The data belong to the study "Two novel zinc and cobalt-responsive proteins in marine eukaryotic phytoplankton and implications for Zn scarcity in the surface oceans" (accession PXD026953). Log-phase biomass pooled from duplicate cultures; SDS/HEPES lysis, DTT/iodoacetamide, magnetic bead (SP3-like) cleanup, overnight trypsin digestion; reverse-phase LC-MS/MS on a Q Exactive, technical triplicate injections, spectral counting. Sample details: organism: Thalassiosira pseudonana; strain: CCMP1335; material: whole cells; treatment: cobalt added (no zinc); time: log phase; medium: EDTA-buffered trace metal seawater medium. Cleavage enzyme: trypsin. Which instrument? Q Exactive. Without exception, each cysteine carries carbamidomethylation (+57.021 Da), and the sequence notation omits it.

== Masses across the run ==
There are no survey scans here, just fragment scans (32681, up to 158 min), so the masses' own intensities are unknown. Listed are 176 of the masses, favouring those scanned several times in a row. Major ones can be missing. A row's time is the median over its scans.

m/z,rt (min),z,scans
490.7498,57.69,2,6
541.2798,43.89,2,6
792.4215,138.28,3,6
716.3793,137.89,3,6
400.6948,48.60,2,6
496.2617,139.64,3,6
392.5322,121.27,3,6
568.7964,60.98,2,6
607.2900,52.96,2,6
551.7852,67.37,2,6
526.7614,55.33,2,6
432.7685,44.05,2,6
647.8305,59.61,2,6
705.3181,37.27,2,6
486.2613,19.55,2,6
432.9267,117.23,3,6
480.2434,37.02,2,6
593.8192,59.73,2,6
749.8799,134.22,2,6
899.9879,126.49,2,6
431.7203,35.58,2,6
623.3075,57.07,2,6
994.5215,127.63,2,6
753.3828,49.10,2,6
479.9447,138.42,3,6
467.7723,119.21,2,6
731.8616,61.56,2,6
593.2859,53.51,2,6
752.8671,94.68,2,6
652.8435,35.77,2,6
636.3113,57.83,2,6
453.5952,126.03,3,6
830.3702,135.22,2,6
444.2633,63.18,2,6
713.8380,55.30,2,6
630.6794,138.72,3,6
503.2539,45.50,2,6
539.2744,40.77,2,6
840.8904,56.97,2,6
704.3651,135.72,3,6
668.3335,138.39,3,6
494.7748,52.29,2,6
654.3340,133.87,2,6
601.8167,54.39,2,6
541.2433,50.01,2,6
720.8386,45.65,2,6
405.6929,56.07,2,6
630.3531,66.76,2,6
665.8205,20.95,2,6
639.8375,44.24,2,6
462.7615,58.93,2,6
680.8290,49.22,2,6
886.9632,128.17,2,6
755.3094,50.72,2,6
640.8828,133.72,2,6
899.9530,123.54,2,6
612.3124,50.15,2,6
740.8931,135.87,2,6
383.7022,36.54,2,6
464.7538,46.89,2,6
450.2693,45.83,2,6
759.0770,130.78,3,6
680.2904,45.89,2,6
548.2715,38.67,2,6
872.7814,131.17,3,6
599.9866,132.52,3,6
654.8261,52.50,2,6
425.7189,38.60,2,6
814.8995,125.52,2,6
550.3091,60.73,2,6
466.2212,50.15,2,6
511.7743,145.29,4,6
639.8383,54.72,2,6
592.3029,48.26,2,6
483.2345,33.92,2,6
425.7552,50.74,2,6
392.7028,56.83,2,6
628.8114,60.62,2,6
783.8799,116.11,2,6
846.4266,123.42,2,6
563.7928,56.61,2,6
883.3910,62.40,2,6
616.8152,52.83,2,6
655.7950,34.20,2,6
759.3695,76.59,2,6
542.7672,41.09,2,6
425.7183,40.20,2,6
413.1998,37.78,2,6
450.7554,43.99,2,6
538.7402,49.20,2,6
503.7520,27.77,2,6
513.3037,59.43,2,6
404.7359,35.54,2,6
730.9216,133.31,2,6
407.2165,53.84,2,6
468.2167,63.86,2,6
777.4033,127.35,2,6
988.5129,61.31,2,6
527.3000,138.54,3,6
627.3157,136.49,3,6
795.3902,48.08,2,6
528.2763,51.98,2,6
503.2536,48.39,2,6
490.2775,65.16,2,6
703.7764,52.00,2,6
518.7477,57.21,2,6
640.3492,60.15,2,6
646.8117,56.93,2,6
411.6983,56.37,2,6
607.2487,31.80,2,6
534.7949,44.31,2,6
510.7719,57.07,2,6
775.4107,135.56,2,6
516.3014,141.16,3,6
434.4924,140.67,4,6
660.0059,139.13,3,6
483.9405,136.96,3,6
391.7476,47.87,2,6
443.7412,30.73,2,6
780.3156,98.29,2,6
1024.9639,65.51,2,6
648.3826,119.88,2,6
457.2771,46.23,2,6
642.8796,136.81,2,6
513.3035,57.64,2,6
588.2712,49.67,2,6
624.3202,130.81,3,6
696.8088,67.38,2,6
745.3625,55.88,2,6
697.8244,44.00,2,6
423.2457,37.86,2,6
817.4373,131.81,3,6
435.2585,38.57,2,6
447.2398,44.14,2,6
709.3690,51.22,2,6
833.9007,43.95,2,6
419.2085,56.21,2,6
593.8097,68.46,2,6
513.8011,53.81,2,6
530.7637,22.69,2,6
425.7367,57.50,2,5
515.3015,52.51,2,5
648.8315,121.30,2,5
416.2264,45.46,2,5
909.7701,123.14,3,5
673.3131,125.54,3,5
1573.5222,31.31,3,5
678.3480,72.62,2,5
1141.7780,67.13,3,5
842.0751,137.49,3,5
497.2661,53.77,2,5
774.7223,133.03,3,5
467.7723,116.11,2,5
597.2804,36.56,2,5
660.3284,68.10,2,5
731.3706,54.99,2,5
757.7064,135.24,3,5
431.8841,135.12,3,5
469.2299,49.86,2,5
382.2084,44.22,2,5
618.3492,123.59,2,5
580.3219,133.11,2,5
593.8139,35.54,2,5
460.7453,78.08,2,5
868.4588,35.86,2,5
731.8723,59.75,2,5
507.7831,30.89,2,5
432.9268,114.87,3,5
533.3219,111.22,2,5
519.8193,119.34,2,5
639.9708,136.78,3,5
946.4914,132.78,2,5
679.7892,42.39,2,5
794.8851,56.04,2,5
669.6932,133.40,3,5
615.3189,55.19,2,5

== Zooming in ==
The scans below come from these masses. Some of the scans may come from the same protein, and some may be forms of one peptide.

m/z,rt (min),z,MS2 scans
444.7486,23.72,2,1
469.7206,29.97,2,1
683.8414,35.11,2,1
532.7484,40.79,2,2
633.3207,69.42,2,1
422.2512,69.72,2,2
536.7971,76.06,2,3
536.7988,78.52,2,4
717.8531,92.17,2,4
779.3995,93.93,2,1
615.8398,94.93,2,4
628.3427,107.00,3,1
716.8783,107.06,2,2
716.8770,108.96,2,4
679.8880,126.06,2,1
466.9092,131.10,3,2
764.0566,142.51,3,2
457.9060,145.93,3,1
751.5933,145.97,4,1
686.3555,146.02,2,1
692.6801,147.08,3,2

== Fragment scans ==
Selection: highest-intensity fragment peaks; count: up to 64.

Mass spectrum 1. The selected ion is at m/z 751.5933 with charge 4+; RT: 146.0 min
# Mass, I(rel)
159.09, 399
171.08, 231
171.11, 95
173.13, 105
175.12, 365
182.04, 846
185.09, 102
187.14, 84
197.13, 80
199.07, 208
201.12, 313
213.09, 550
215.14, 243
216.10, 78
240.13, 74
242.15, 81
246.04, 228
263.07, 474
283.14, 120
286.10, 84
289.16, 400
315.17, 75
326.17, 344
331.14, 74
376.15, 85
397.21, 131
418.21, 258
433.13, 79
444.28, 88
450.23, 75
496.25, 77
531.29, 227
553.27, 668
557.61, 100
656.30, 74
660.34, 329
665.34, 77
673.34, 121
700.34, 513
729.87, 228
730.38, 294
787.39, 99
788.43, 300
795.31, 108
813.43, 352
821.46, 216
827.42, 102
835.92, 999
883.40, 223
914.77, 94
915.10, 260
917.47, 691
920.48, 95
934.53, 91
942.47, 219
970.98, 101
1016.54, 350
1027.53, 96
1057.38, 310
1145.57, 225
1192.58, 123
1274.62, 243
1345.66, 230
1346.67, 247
Leading candidate: DM[Oxidation]STSDM[Oxidation]KEIYPDIAEEVEKEIENR
Confidence: confident
From: Uncharacterized protein (THAPSDRAFT_3817, B8BYV5, Thalassiosira pseudonana)
Ion assignments: 175.12 is y1 | 289.16 is y2 | 418.21 is y3 | 531.29 is y4 | 660.34 is y5 | 788.43 is y6 | 917.47 is y7 | 1016.54 is y8 | 1145.57 is y9 | 1274.62 is y10 | 1345.66 is y11 | 673.34 is y11^2 | 729.87 is y12^2 | 787.39 is y13^2 | 835.92 is y14^2 | 557.61 is y14^3 | 263.07 is b2 | 1057.38 is b9 | 450.23 is y7-18^2 | 199.07 is b2-64 | 286.10 is b3-64 | 433.13 is b4-18 | 185.09 is internal PD-28 | 213.09 is internal PD | 326.17 is internal PDI | 376.15 is internal YPD | 397.21 is internal PDIA | 1346.67 is y11 isotope

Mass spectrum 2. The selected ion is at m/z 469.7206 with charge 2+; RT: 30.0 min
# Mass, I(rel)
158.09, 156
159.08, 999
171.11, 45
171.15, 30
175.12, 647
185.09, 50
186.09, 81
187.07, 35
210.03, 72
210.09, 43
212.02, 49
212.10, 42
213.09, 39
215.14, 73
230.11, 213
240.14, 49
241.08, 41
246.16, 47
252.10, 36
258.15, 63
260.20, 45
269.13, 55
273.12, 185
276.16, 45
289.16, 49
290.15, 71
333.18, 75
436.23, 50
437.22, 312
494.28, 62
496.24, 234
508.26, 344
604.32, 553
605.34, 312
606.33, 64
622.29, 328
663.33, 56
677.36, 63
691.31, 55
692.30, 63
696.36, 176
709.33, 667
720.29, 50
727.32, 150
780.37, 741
Leading candidate: SAASNAFDR
Confidence: confident
From: Pyrophosphate--fructose 6-phosphate 1-phosphotransferase (PFK2, B8BZ41, Thalassiosira pseudonana)
Ion assignments: 175.12 is y1 | 290.15 is y2 | 437.22 is y3 | 508.26 is y4 | 622.29 is y5 | 709.33 is y6 | 780.37 is y7 | 159.08 is b2 | 230.11 is b3 | 158.09 is y1-17 | 273.12 is y2-17 | 691.31 is y6-18 | 692.30 is y6-17 | 212.10 is b3-18 | 186.09 is internal NA

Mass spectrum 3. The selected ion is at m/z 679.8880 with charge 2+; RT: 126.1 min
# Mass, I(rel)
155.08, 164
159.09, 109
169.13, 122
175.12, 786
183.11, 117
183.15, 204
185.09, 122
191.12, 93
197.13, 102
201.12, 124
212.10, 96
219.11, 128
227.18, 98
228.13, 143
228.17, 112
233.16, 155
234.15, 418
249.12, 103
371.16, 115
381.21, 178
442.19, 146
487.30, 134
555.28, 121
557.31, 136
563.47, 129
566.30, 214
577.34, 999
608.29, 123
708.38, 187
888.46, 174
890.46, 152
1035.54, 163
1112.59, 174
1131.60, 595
Leading candidate: KVPGTDAIPVFSK
Confidence: fairly confident
From: Peroxisomal membrane protein (THAPSDRAFT_35180, B8C443, Thalassiosira pseudonana)
Ion assignments: 234.15 is y2 | 381.21 is y3 | 577.34 is y5 | 1131.60 is y11 | 566.30 is y11^2 | 228.17 is b2 | 557.31 is y11-18^2 | 371.16 is internal PGTD | 442.19 is internal PGTDA | 555.28 is internal PGTDAI

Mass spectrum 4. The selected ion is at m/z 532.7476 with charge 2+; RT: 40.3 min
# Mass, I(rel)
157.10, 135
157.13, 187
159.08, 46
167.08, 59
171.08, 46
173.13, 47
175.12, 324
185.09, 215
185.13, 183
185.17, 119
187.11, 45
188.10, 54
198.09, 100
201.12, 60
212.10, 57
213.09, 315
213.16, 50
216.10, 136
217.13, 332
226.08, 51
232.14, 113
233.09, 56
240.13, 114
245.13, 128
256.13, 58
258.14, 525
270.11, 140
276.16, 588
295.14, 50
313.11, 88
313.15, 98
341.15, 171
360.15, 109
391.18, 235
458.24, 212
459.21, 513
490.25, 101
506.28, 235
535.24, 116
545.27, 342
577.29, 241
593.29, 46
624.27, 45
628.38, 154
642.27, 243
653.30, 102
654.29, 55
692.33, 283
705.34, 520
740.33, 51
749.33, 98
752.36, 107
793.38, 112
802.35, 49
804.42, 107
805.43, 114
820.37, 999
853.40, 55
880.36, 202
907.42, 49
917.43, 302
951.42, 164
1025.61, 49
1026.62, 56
Leading candidate: FPDGASVDEK
Confidence: confident
From: Phospholipid scramblase (THAPSDRAFT_4270, B8C1E3, Thalassiosira pseudonana)
Ion assignments: 276.16 is y2 | 391.18 is y3 | 490.25 is y4 | 577.29 is y5 | 705.34 is y7 | 820.37 is y8 | 917.43 is y9 | 459.21 is y9^2 | 245.13 is b2 | 360.15 is b3 | 258.14 is y2-18 | 217.13 is a2 | 159.08 is internal AS | 185.09 is internal PD-28 | 187.11 is internal SV | 198.09 is internal GAS-18 | 213.09 is internal PD | 216.10 is internal GAS | 270.11 is internal PDG | 341.15 is internal PDGA

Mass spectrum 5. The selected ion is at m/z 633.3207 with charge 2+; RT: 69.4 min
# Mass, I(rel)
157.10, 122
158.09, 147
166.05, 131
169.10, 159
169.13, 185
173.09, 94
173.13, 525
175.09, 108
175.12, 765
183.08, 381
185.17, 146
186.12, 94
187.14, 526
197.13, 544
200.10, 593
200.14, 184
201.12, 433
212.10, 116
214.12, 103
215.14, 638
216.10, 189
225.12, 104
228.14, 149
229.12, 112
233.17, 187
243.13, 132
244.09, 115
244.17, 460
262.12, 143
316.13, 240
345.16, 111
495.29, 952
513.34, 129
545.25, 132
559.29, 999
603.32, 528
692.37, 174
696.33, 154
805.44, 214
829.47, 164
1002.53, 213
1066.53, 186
Leading candidate: AQGGFFVPAM[Oxidation]PK
Confidence: fairly confident
From: RL7, ribosomal protein 7 (RL7, B8BV47, Thalassiosira pseudonana)
Ion assignments: 244.17 is y2 | 559.29 is y5 | 805.44 is y7 | 1066.53 is y10 | 200.10 is b2 | 495.29 is y5-64 | 183.08 is b2-17 | 262.12 is internal GGF | 316.13 is internal PAM[Oxidation]

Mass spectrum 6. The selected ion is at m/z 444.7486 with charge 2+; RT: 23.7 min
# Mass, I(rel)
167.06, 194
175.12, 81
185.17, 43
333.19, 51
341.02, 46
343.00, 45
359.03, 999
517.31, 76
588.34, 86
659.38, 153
Leading candidate: QTAAALASR
Confidence: confident
From: 26S proteasome regulatory subunit Rpn2 26S subunit, non-atpase (RPN2, B8LBP1, Thalassiosira pseudonana)
Ion assignments: 175.12 is y1 | 333.19 is y3 | 517.31 is y5 | 588.34 is y6 | 659.38 is y7

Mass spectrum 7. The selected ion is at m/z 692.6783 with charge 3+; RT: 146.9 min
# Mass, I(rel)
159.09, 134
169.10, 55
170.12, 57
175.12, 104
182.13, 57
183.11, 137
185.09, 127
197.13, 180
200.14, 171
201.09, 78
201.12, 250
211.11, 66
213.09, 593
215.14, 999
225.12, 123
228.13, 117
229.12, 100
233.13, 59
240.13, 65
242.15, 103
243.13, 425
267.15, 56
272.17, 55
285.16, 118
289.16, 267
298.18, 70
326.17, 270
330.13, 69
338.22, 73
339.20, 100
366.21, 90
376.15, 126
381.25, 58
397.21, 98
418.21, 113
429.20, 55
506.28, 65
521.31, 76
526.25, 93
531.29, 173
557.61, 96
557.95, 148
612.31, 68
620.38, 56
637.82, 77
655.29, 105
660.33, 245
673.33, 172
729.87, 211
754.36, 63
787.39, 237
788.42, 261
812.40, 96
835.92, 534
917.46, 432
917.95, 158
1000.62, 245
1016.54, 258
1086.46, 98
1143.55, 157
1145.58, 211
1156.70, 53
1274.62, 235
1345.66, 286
Relative to scan 1, this peptide measures about 927.33 Da lighter. Shared peaks include scan 1's y9, y10, y11, y11^2, y12^2, y13^2, y14^2 and y14^3.
Leading candidate: EIYPDIAEEVEKEIENR
Confidence: confident
From: Uncharacterized protein (THAPSDRAFT_3817, B8BYV5, Thalassiosira pseudonana)
Ion assignments: 175.12 is y1 | 289.16 is y2 | 418.21 is y3 | 531.29 is y4 | 660.33 is y5 | 788.42 is y6 | 917.46 is y7 | 1016.54 is y8 | 1145.58 is y9 | 1274.62 is y10 | 637.82 is y10^2 | 1345.66 is y11 | 673.33 is y11^2 | 729.87 is y12^2 | 787.39 is y13^2 | 835.92 is y14^2 | 557.61 is y14^3 | 243.13 is b2 | 225.12 is b2-18 | 215.14 is a2 | 185.09 is internal PD-28 | 201.09 is internal AE | 201.12 is internal DI-28 | 213.09 is internal PD | 229.12 is internal DI | 326.17 is internal PDI | 330.13 is internal AEE | 376.15 is internal YPD | 397.21 is internal PDIA | 429.20 is internal DIAE | 526.25 is internal PDIAE | 655.29 is internal PDIAEE | 557.95 is y14^3 isotope

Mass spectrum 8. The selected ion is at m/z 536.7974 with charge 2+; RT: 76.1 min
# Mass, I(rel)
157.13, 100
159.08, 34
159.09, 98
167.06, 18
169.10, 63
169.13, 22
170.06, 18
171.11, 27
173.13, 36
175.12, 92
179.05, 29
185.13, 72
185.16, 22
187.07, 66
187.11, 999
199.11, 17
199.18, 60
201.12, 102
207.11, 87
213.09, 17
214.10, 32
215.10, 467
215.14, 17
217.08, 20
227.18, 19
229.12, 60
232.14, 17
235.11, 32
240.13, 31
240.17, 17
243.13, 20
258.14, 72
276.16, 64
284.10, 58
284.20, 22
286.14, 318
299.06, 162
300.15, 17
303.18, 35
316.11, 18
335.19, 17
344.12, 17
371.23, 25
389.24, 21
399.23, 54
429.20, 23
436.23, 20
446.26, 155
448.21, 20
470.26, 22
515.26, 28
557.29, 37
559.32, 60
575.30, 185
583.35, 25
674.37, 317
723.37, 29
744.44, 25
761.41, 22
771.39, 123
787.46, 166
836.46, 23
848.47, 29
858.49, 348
Leading candidate: DVALVEGLEK
Confidence: confident
From: Uncharacterized protein (THAPSDRAFT_3817, B8BYV5, Thalassiosira pseudonana)
Ion assignments: 276.16 is y2 | 389.24 is y3 | 446.26 is y4 | 575.30 is y5 | 674.37 is y6 | 787.46 is y7 | 858.49 is y8 | 215.10 is b2 | 286.14 is b3 | 399.23 is b4 | 371.23 is y3-18 | 557.29 is y5-18 | 187.11 is a2 | 258.14 is a3 | 157.13 is internal AL-28 | 159.08 is internal EG-28 | 171.11 is internal VA | 185.13 is internal AL | 187.07 is internal EG | 201.12 is internal VE-28 | 215.14 is internal LE-28 | 229.12 is internal VE | 243.13 is internal LE | 284.20 is internal VAL | 429.20 is internal EGLE

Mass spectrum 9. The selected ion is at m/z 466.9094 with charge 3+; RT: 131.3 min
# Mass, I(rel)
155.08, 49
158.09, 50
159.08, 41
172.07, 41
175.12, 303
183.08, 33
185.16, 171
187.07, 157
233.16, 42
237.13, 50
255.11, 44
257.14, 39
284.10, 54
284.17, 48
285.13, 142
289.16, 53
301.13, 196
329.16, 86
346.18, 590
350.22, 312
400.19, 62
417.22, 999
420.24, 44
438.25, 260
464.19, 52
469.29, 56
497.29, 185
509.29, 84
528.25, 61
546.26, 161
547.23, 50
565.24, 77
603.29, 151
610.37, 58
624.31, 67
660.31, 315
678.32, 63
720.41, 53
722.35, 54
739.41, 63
Leading candidate: LVHFLEGGEAGNR
Confidence: confident
From: RL7, ribosomal protein 7 (RL7, B8BV47, Thalassiosira pseudonana)
Ion assignments: 175.12 is y1 | 289.16 is y2 | 346.18 is y3 | 417.22 is y4 | 546.26 is y5 | 603.29 is y6 | 660.31 is y7 | 350.22 is b3 | 497.29 is b4 | 610.37 is b5 | 739.41 is b6 | 158.09 is y1-17 | 329.16 is y3-17 | 400.19 is y4-17 | 528.25 is y5-18 | 185.16 is a2 | 469.29 is a4 | 159.08 is internal EG-28 | 172.07 is internal GN | 187.07 is internal EG | 237.13 is internal VH | 257.14 is internal HF-28 | 285.13 is internal HF

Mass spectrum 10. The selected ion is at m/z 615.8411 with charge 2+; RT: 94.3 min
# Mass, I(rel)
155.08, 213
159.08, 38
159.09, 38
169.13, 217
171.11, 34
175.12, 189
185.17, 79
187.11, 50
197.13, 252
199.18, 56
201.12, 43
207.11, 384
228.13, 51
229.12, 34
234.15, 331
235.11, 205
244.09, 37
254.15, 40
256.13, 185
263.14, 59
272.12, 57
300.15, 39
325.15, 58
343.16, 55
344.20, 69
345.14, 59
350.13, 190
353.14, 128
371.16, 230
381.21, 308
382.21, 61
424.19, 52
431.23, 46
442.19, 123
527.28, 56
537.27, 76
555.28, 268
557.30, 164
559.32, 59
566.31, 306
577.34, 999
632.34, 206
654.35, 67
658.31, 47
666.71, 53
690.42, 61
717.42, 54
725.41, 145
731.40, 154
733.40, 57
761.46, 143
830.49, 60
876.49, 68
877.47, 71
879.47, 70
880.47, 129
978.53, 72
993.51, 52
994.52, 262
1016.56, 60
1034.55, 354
Against scan 3, the neutral mass is about 128.09 Da lighter. Recurring here: scan 3's y2, y3, y5 and y11^2.
Leading candidate: VPGTDAIPVFSK
Confidence: confident
From: Peroxisomal membrane protein (THAPSDRAFT_35180, B8C443, Thalassiosira pseudonana)
Ion assignments: 234.15 is y2 | 381.21 is y3 | 577.34 is y5 | 690.42 is y6 | 761.46 is y7 | 876.49 is y8 | 1034.55 is y10 | 566.31 is y11^2 | 197.13 is b2 | 254.15 is b3 | 654.35 is b7 | 559.32 is y5-18 | 557.30 is y11-18^2 | 733.40 is b8-18 | 169.13 is a2 | 155.08 is internal PG | 159.08 is internal GT | 207.11 is internal FS-28 | 235.11 is internal FS | 256.13 is internal PGT | 300.15 is internal DAI | 344.20 is internal PVF | 345.14 is internal GTDA | 371.16 is internal PGTD | 431.23 is internal PVFS | 555.28 is internal PGTDAI

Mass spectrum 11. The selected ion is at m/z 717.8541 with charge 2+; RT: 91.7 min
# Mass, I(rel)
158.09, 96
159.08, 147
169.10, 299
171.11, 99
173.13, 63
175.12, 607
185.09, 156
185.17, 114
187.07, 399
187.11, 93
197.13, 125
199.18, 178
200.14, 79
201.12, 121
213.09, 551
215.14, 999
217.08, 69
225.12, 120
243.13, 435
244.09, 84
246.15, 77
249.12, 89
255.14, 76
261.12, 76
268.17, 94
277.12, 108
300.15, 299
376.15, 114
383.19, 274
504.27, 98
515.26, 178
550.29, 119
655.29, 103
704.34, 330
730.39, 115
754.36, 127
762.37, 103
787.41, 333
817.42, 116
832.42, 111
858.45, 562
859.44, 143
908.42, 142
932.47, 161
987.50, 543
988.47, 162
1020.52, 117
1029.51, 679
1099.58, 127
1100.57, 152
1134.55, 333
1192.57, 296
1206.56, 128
Relative to scan 7, this peptide measures about 641.32 Da lighter. The peaks in common include scan 7's b2. Shifted by that mass, divided by the ion's charge: that scan's y9 to 504.27 (y4 here), y11 to 704.34 (y6 here), y14^2 to 515.26 (y9^2 here).
Leading candidate: EIYPDIAEEVEK
Confidence: confident
From: Uncharacterized protein (THAPSDRAFT_3817, B8BYV5, Thalassiosira pseudonana)
Ion assignments: 504.27 is y4 | 704.34 is y6 | 817.42 is y7 | 932.47 is y8 | 1029.51 is y9 | 515.26 is y9^2 | 1192.57 is y10 | 243.13 is b2 | 225.12 is b2-18 | 215.14 is a2 | 300.15 is internal DIA | 376.15 is internal YPD | 655.29 is internal PDIAEE

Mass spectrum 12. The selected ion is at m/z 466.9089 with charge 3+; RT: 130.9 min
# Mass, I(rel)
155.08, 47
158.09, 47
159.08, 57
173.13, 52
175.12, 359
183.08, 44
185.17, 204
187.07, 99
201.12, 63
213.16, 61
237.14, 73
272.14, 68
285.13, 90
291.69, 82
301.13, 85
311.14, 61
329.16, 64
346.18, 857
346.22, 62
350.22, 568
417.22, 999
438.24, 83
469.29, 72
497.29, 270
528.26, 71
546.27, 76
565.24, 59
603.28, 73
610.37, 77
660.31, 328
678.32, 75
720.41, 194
Same precursor as scan 9 and at about the same time. Shared peaks include scan 9's b4, b5, y1, y3, y4, y5, y6 and y7.
Leading candidate: LVHFLEGGEAGNR
Confidence: confident
From: RL7, ribosomal protein 7 (RL7, B8BV47, Thalassiosira pseudonana)
Ion assignments: 175.12 is y1 | 346.18 is y3 | 417.22 is y4 | 546.27 is y5 | 603.28 is y6 | 660.31 is y7 | 213.16 is b2 | 350.22 is b3 | 497.29 is b4 | 610.37 is b5 | 158.09 is y1-17 | 272.14 is y2-17 | 329.16 is y3-17 | 528.26 is y5-18 | 185.17 is a2 | 469.29 is a4 | 159.08 is internal EG-28 | 187.07 is internal EG | 237.14 is internal VH | 285.13 is internal HF

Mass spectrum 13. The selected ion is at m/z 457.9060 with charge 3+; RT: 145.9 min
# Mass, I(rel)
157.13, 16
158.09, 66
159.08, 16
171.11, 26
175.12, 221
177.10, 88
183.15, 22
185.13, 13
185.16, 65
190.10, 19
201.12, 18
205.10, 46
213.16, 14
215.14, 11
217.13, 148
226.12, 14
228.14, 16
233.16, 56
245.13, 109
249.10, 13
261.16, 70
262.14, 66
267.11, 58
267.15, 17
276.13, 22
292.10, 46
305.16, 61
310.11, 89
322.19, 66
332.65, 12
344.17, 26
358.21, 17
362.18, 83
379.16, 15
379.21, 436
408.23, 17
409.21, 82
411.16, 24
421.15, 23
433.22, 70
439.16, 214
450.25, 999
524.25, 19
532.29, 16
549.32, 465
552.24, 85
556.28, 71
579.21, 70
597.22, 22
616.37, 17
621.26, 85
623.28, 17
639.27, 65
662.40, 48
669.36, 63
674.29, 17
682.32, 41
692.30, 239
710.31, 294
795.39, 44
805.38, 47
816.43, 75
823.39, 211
Leading candidate: GDHELSALVAGFR
Confidence: confident
From: Uncharacterized protein (THAPSDRAFT_3817, B8BYV5, Thalassiosira pseudonana)
Ion assignments: 175.12 is y1 | 322.19 is y2 | 379.21 is y3 | 450.25 is y4 | 549.32 is y5 | 662.40 is y6 | 310.11 is b3 | 439.16 is b4 | 552.24 is b5 | 639.27 is b6 | 710.31 is b7 | 823.39 is b8 | 158.09 is y1-17 | 305.16 is y2-17 | 362.18 is y3-17 | 433.22 is y4-17 | 532.29 is y5-17 | 292.10 is b3-18 | 421.15 is b4-18 | 692.30 is b7-18 | 805.38 is b8-18 | 411.16 is a4 | 524.25 is a5 | 682.32 is a7 | 157.13 is internal AL-28 | 159.08 is internal SA | 171.11 is internal VA | 177.10 is internal GF-28 | 185.13 is internal AL | 185.16 is internal LV-28 | 201.12 is internal LS | 205.10 is internal GF | 213.16 is internal LV | 228.14 is internal VAG | 249.10 is internal HE-18 | 267.11 is internal HE | 276.13 is internal AGF

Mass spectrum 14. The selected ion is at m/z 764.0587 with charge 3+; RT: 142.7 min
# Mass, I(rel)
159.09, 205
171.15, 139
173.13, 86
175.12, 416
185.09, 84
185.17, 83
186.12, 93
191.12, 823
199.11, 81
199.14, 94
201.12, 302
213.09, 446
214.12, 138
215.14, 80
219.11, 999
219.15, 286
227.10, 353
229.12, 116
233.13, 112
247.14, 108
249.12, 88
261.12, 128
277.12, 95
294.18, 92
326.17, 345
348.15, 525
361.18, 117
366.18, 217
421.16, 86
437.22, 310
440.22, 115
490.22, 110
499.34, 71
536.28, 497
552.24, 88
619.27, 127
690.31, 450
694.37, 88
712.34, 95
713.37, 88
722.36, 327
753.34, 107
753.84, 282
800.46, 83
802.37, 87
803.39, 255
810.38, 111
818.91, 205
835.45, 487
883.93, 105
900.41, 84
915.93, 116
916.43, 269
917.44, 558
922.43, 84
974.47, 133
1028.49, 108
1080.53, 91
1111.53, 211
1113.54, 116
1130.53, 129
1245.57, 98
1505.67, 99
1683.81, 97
Leading candidate: DIHAVWIPEVNVNIAEEGER
Confidence: fairly confident
From: Pyrophosphate--fructose 6-phosphate 1-phosphotransferase (PFK2, B8BZ41, Thalassiosira pseudonana)
Ion assignments: 175.12 is y1 | 361.18 is y3 | 490.22 is y4 | 619.27 is y5 | 690.31 is y6 | 803.39 is y7 | 917.44 is y8 | 1130.53 is y10 | 229.12 is b2 | 366.18 is b3 | 437.22 is b4 | 219.11 is b4^2 | 536.28 is b5 | 722.36 is b6 | 835.45 is b7 | 900.41 is y8-17 | 201.12 is a2 | 694.37 is a6 | 186.12 is internal VN-28 | 199.11 is internal PE-28 | 214.12 is internal VN | 227.10 is internal PE | 326.17 is internal PEV | 440.22 is internal PEVN | 159.09 is imm W

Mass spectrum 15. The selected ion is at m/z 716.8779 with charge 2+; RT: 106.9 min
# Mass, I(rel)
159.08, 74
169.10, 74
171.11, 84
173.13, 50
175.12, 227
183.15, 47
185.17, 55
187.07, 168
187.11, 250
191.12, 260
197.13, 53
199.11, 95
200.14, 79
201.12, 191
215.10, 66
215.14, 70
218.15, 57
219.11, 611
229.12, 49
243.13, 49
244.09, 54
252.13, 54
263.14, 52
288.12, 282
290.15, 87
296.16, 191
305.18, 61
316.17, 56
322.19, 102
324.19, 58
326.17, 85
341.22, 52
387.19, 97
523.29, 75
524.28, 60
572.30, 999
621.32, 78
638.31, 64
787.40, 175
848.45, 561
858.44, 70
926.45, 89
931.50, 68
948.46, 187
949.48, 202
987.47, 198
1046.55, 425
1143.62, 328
Leading candidate: FAAPPTPIDFASAK
Confidence: confident
From: Uncharacterized protein (THAPSDRAFT_3817, B8BYV5, Thalassiosira pseudonana)
Ion assignments: 218.15 is y2 | 305.18 is y3 | 523.29 is y5 | 638.31 is y6 | 848.45 is y8 | 949.48 is y9 | 1046.55 is y10 | 1143.62 is y11 | 572.30 is y11^2 | 219.11 is b2 | 290.15 is b3 | 200.14 is y2-18 | 201.12 is y2-17 | 931.50 is y9-18 | 191.12 is a2 | 159.08 is internal AS | 169.10 is internal AP | 171.11 is internal PT-28 | 199.11 is internal PT | 229.12 is internal ID | 296.16 is internal PPT | 326.17 is internal PID | 621.32 is internal PPTPID

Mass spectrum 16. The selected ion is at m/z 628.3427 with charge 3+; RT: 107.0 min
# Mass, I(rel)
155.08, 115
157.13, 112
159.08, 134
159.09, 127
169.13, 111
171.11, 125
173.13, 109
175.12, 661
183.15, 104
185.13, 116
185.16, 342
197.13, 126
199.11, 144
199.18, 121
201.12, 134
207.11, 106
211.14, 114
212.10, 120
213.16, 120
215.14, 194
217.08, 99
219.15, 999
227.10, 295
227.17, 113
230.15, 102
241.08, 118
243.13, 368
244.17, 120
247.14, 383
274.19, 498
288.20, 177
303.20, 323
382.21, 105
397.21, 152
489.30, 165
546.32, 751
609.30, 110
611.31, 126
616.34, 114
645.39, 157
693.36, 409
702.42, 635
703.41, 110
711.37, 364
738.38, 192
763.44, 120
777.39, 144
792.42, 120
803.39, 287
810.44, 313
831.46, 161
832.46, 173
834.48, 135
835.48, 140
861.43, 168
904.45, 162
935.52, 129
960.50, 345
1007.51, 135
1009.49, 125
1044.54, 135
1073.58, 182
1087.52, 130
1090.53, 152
Leading candidate: IPIADNSVIEEGVGSVGVK
Confidence: confident
From: RL7, ribosomal protein 7 (RL7, B8BV47, Thalassiosira pseudonana)
Ion assignments: 303.20 is y3 | 489.30 is y5 | 546.32 is y6 | 645.39 is y7 | 702.42 is y8 | 831.46 is y9 | 960.50 is y10 | 1073.58 is y11 | 211.14 is b2 | 711.37 is b7 | 810.44 is b8 | 693.36 is b7-18 | 792.42 is b8-18 | 183.15 is a2 | 397.21 is internal PIAD | 832.46 is y9 isotope

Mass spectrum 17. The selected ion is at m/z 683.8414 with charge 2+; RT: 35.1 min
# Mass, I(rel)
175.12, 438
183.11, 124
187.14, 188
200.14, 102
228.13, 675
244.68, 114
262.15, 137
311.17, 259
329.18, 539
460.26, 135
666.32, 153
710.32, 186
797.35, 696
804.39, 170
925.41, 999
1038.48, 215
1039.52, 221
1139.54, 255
Leading candidate: LNTLQSNNGYSR
Confidence: confident
From: Glycoside hydrolase (THAPSDRAFT_263782, B8LBV8, Thalassiosira pseudonana)
Ion assignments: 175.12 is y1 | 262.15 is y2 | 710.32 is y6 | 797.35 is y7 | 925.41 is y8 | 1139.54 is y10 | 228.13 is b2 | 329.18 is b3 | 311.17 is b3-18 | 200.14 is a2

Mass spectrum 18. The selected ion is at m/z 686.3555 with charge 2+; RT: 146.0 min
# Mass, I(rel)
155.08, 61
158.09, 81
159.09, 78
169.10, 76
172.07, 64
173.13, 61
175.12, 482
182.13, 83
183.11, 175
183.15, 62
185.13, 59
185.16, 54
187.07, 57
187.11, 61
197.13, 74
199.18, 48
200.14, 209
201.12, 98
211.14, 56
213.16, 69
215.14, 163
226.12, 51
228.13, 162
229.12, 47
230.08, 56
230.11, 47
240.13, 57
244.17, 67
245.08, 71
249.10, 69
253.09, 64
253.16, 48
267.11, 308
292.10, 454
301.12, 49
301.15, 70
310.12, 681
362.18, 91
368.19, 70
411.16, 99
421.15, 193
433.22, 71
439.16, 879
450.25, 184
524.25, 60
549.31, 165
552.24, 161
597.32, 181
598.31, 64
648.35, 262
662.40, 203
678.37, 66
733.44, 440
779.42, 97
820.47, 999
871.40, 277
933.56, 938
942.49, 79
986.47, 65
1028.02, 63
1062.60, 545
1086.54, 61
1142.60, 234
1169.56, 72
The same neutral mass as scan 13, in a different charge state and at about the same time. Shared peaks include that scan's b3, b4, b5, y1, y4, y5 and y6.
Leading candidate: GDHELSALVAGFR
Confidence: confident
From: Uncharacterized protein (THAPSDRAFT_3817, B8BYV5, Thalassiosira pseudonana)
Ion assignments: 175.12 is y1 | 450.25 is y4 | 549.31 is y5 | 662.40 is y6 | 733.44 is y7 | 820.47 is y8 | 933.56 is y9 | 1062.60 is y10 | 310.12 is b3 | 439.16 is b4 | 552.24 is b5 | 158.09 is y1-17 | 362.18 is y3-17 | 433.22 is y4-17 | 292.10 is b3-18 | 421.15 is b4-18 | 411.16 is a4 | 524.25 is a5 | 173.13 is internal LS-28 | 183.11 is internal LS-18 | 185.13 is internal AL | 185.16 is internal LV-28 | 201.12 is internal LS | 213.16 is internal LV | 228.13 is internal VAG | 249.10 is internal HE-18 | 253.09 is internal DH | 267.11 is internal HE

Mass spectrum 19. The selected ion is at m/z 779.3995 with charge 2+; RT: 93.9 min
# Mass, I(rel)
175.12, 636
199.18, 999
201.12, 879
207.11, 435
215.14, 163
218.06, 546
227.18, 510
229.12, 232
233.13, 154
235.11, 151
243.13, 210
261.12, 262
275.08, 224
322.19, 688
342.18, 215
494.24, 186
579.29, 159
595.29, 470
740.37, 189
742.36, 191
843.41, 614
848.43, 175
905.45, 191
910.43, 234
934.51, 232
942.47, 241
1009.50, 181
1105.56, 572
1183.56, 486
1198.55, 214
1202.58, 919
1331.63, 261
Leading candidate: LIEPYVTYGYPSR
Confidence: confident
From: RL7, ribosomal protein 7 (RL7, B8BV47, Thalassiosira pseudonana)
Ion assignments: 175.12 is y1 | 579.29 is y5 | 742.36 is y6 | 843.41 is y7 | 942.47 is y8 | 1202.58 is y10 | 1331.63 is y11 | 227.18 is b2 | 342.18 is y3-17 | 199.18 is a2 | 201.12 is internal VT | 215.14 is internal IE-28 | 233.13 is internal PY-28 | 243.13 is internal IE | 261.12 is internal PY

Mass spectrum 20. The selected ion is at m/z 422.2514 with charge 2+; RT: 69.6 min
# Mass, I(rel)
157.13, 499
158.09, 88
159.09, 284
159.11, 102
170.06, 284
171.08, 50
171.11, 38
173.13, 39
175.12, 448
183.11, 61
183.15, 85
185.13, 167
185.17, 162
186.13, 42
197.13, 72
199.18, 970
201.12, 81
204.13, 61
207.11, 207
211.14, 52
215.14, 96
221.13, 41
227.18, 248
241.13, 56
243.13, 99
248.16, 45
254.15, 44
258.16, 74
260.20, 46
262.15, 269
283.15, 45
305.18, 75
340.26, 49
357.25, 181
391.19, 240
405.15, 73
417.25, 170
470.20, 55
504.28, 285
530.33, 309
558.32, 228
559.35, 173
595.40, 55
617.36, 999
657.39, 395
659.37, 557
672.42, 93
Leading candidate: unidentified

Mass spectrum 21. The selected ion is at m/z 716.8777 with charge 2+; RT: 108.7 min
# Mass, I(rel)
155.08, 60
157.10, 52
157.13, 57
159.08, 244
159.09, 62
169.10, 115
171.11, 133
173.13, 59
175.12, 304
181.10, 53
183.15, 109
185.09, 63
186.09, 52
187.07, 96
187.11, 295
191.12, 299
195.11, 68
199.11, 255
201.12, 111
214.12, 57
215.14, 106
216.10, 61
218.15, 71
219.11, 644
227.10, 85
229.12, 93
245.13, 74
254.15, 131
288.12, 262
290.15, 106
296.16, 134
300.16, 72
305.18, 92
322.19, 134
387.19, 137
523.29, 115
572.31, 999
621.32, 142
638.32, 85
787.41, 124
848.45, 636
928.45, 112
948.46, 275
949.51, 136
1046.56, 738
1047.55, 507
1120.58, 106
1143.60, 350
Same precursor as scan 15, but 2 min later. Recurring here: that scan's y2, y3, y5, y6, y8, y10, y11 and y11^2.
Leading candidate: FAAPPTPIDFASAK
Confidence: confident
From: Uncharacterized protein (THAPSDRAFT_3817, B8BYV5, Thalassiosira pseudonana)
Ion assignments: 218.15 is y2 | 305.18 is y3 | 523.29 is y5 | 638.32 is y6 | 848.45 is y8 | 949.51 is y9 | 1046.56 is y10 | 1143.60 is y11 | 572.31 is y11^2 | 219.11 is b2 | 290.15 is b3 | 201.12 is y2-17 | 191.12 is a2 | 159.08 is internal AS | 169.10 is internal AP | 171.11 is internal PT-28 | 181.10 is internal PT-18 | 195.11 is internal PP | 199.11 is internal PT | 229.12 is internal ID | 296.16 is internal PPT | 621.32 is internal PPTPID

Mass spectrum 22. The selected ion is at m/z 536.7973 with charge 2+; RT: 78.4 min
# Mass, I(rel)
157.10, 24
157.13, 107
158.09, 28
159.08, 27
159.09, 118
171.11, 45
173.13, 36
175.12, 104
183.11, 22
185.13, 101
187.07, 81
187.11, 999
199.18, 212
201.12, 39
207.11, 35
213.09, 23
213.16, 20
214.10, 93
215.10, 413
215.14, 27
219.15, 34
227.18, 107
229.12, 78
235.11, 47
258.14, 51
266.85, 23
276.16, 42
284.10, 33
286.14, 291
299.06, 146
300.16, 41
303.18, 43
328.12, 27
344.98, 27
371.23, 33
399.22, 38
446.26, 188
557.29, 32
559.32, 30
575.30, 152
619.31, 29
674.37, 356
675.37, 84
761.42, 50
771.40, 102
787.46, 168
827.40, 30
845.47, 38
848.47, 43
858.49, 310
The same precursor as scan 8, but 2 min later. The peaks in common include scan 8's b3, b4, y2, y4, y5, y6, y7 and y8.
Leading candidate: DVALVEGLEK
Confidence: confident
From: Uncharacterized protein (THAPSDRAFT_3817, B8BYV5, Thalassiosira pseudonana)
Ion assignments: 276.16 is y2 | 446.26 is y4 | 575.30 is y5 | 674.37 is y6 | 787.46 is y7 | 858.49 is y8 | 215.10 is b2 | 286.14 is b3 | 399.22 is b4 | 371.23 is y3-18 | 557.29 is y5-18 | 187.11 is a2 | 258.14 is a3 | 157.13 is internal AL-28 | 159.08 is internal EG-28 | 171.11 is internal VA | 185.13 is internal AL | 187.07 is internal EG | 201.12 is internal VE-28 | 213.16 is internal LV | 229.12 is internal VE | 300.16 is internal EGL

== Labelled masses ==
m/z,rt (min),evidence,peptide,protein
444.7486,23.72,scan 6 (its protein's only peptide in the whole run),QTAAALASR,RPN2 (rests on one peptide)
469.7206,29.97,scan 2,SAASNAFDR,PFK2
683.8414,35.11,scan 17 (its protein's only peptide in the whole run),LNTLQSNNGYSR,Glycoside hydrolase (B8LBV8) (rests on one peptide)
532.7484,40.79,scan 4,FPDGASVDEK,Phospholipid scramblase (B8C1E3)
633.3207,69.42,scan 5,AQGGFFVPAM[Oxidation]PK,RL7
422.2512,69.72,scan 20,unassigned,-
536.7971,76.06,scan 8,DVALVEGLEK,Uncharacterized protein (B8BYV5)
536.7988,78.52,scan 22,DVALVEGLEK,Uncharacterized protein (B8BYV5)
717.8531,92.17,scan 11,EIYPDIAEEVEK,Uncharacterized protein (B8BYV5)
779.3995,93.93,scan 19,LIEPYVTYGYPSR,RL7
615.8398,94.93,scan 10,VPGTDAIPVFSK,Peroxisomal membrane protein (B8C443)
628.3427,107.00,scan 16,IPIADNSVIEEGVGSVGVK,RL7
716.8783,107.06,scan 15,FAAPPTPIDFASAK,Uncharacterized protein (B8BYV5)
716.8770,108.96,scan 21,FAAPPTPIDFASAK,Uncharacterized protein (B8BYV5)
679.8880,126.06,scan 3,KVPGTDAIPVFSK,Peroxisomal membrane protein (B8C443)
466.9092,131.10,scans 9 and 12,LVHFLEGGEAGNR,RL7
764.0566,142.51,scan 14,DIHAVWIPEVNVNIAEEGER,PFK2
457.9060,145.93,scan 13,GDHELSALVAGFR,Uncharacterized protein (B8BYV5)
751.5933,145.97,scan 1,DM[Oxidation]STSDM[Oxidation]KEIYPDIAEEVEKEIENR,Uncharacterized protein (B8BYV5)
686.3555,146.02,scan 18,GDHELSALVAGFR,Uncharacterized protein (B8BYV5)
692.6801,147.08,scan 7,EIYPDIAEEVEKEIENR,Uncharacterized protein (B8BYV5)

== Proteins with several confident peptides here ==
- Scans 1, 7, 8, 11, 13, 15, 18, 21 and 22: 6 peptides of Uncharacterized protein (THAPSDRAFT_3817, B8BYV5, Thalassiosira pseudonana). These scans cover residues 61-73, 86-99, 104-113 and 171-195 of its 442 residues.
- Scans 2 and 14: 2 peptides of Pyrophosphate--fructose 6-phosphate 1-phosphotransferase (PFK2, B8BZ41, Thalassiosira pseudonana). These scans cover residues 238-257 and 335-343 of its 407 residues.
- Scans 3 and 10: 2 peptides of Peroxisomal membrane protein (THAPSDRAFT_35180, B8C443, Thalassiosira pseudonana). These scans cover residues 30-42 of its 131 residues.
- Scans 5, 9, 12, 16 and 19: 4 peptides of RL7, ribosomal protein 7 (RL7, B8BV47, Thalassiosira pseudonana). These scans cover residues 68-79, 126-138, 158-176 and 217-229 of its 241 residues.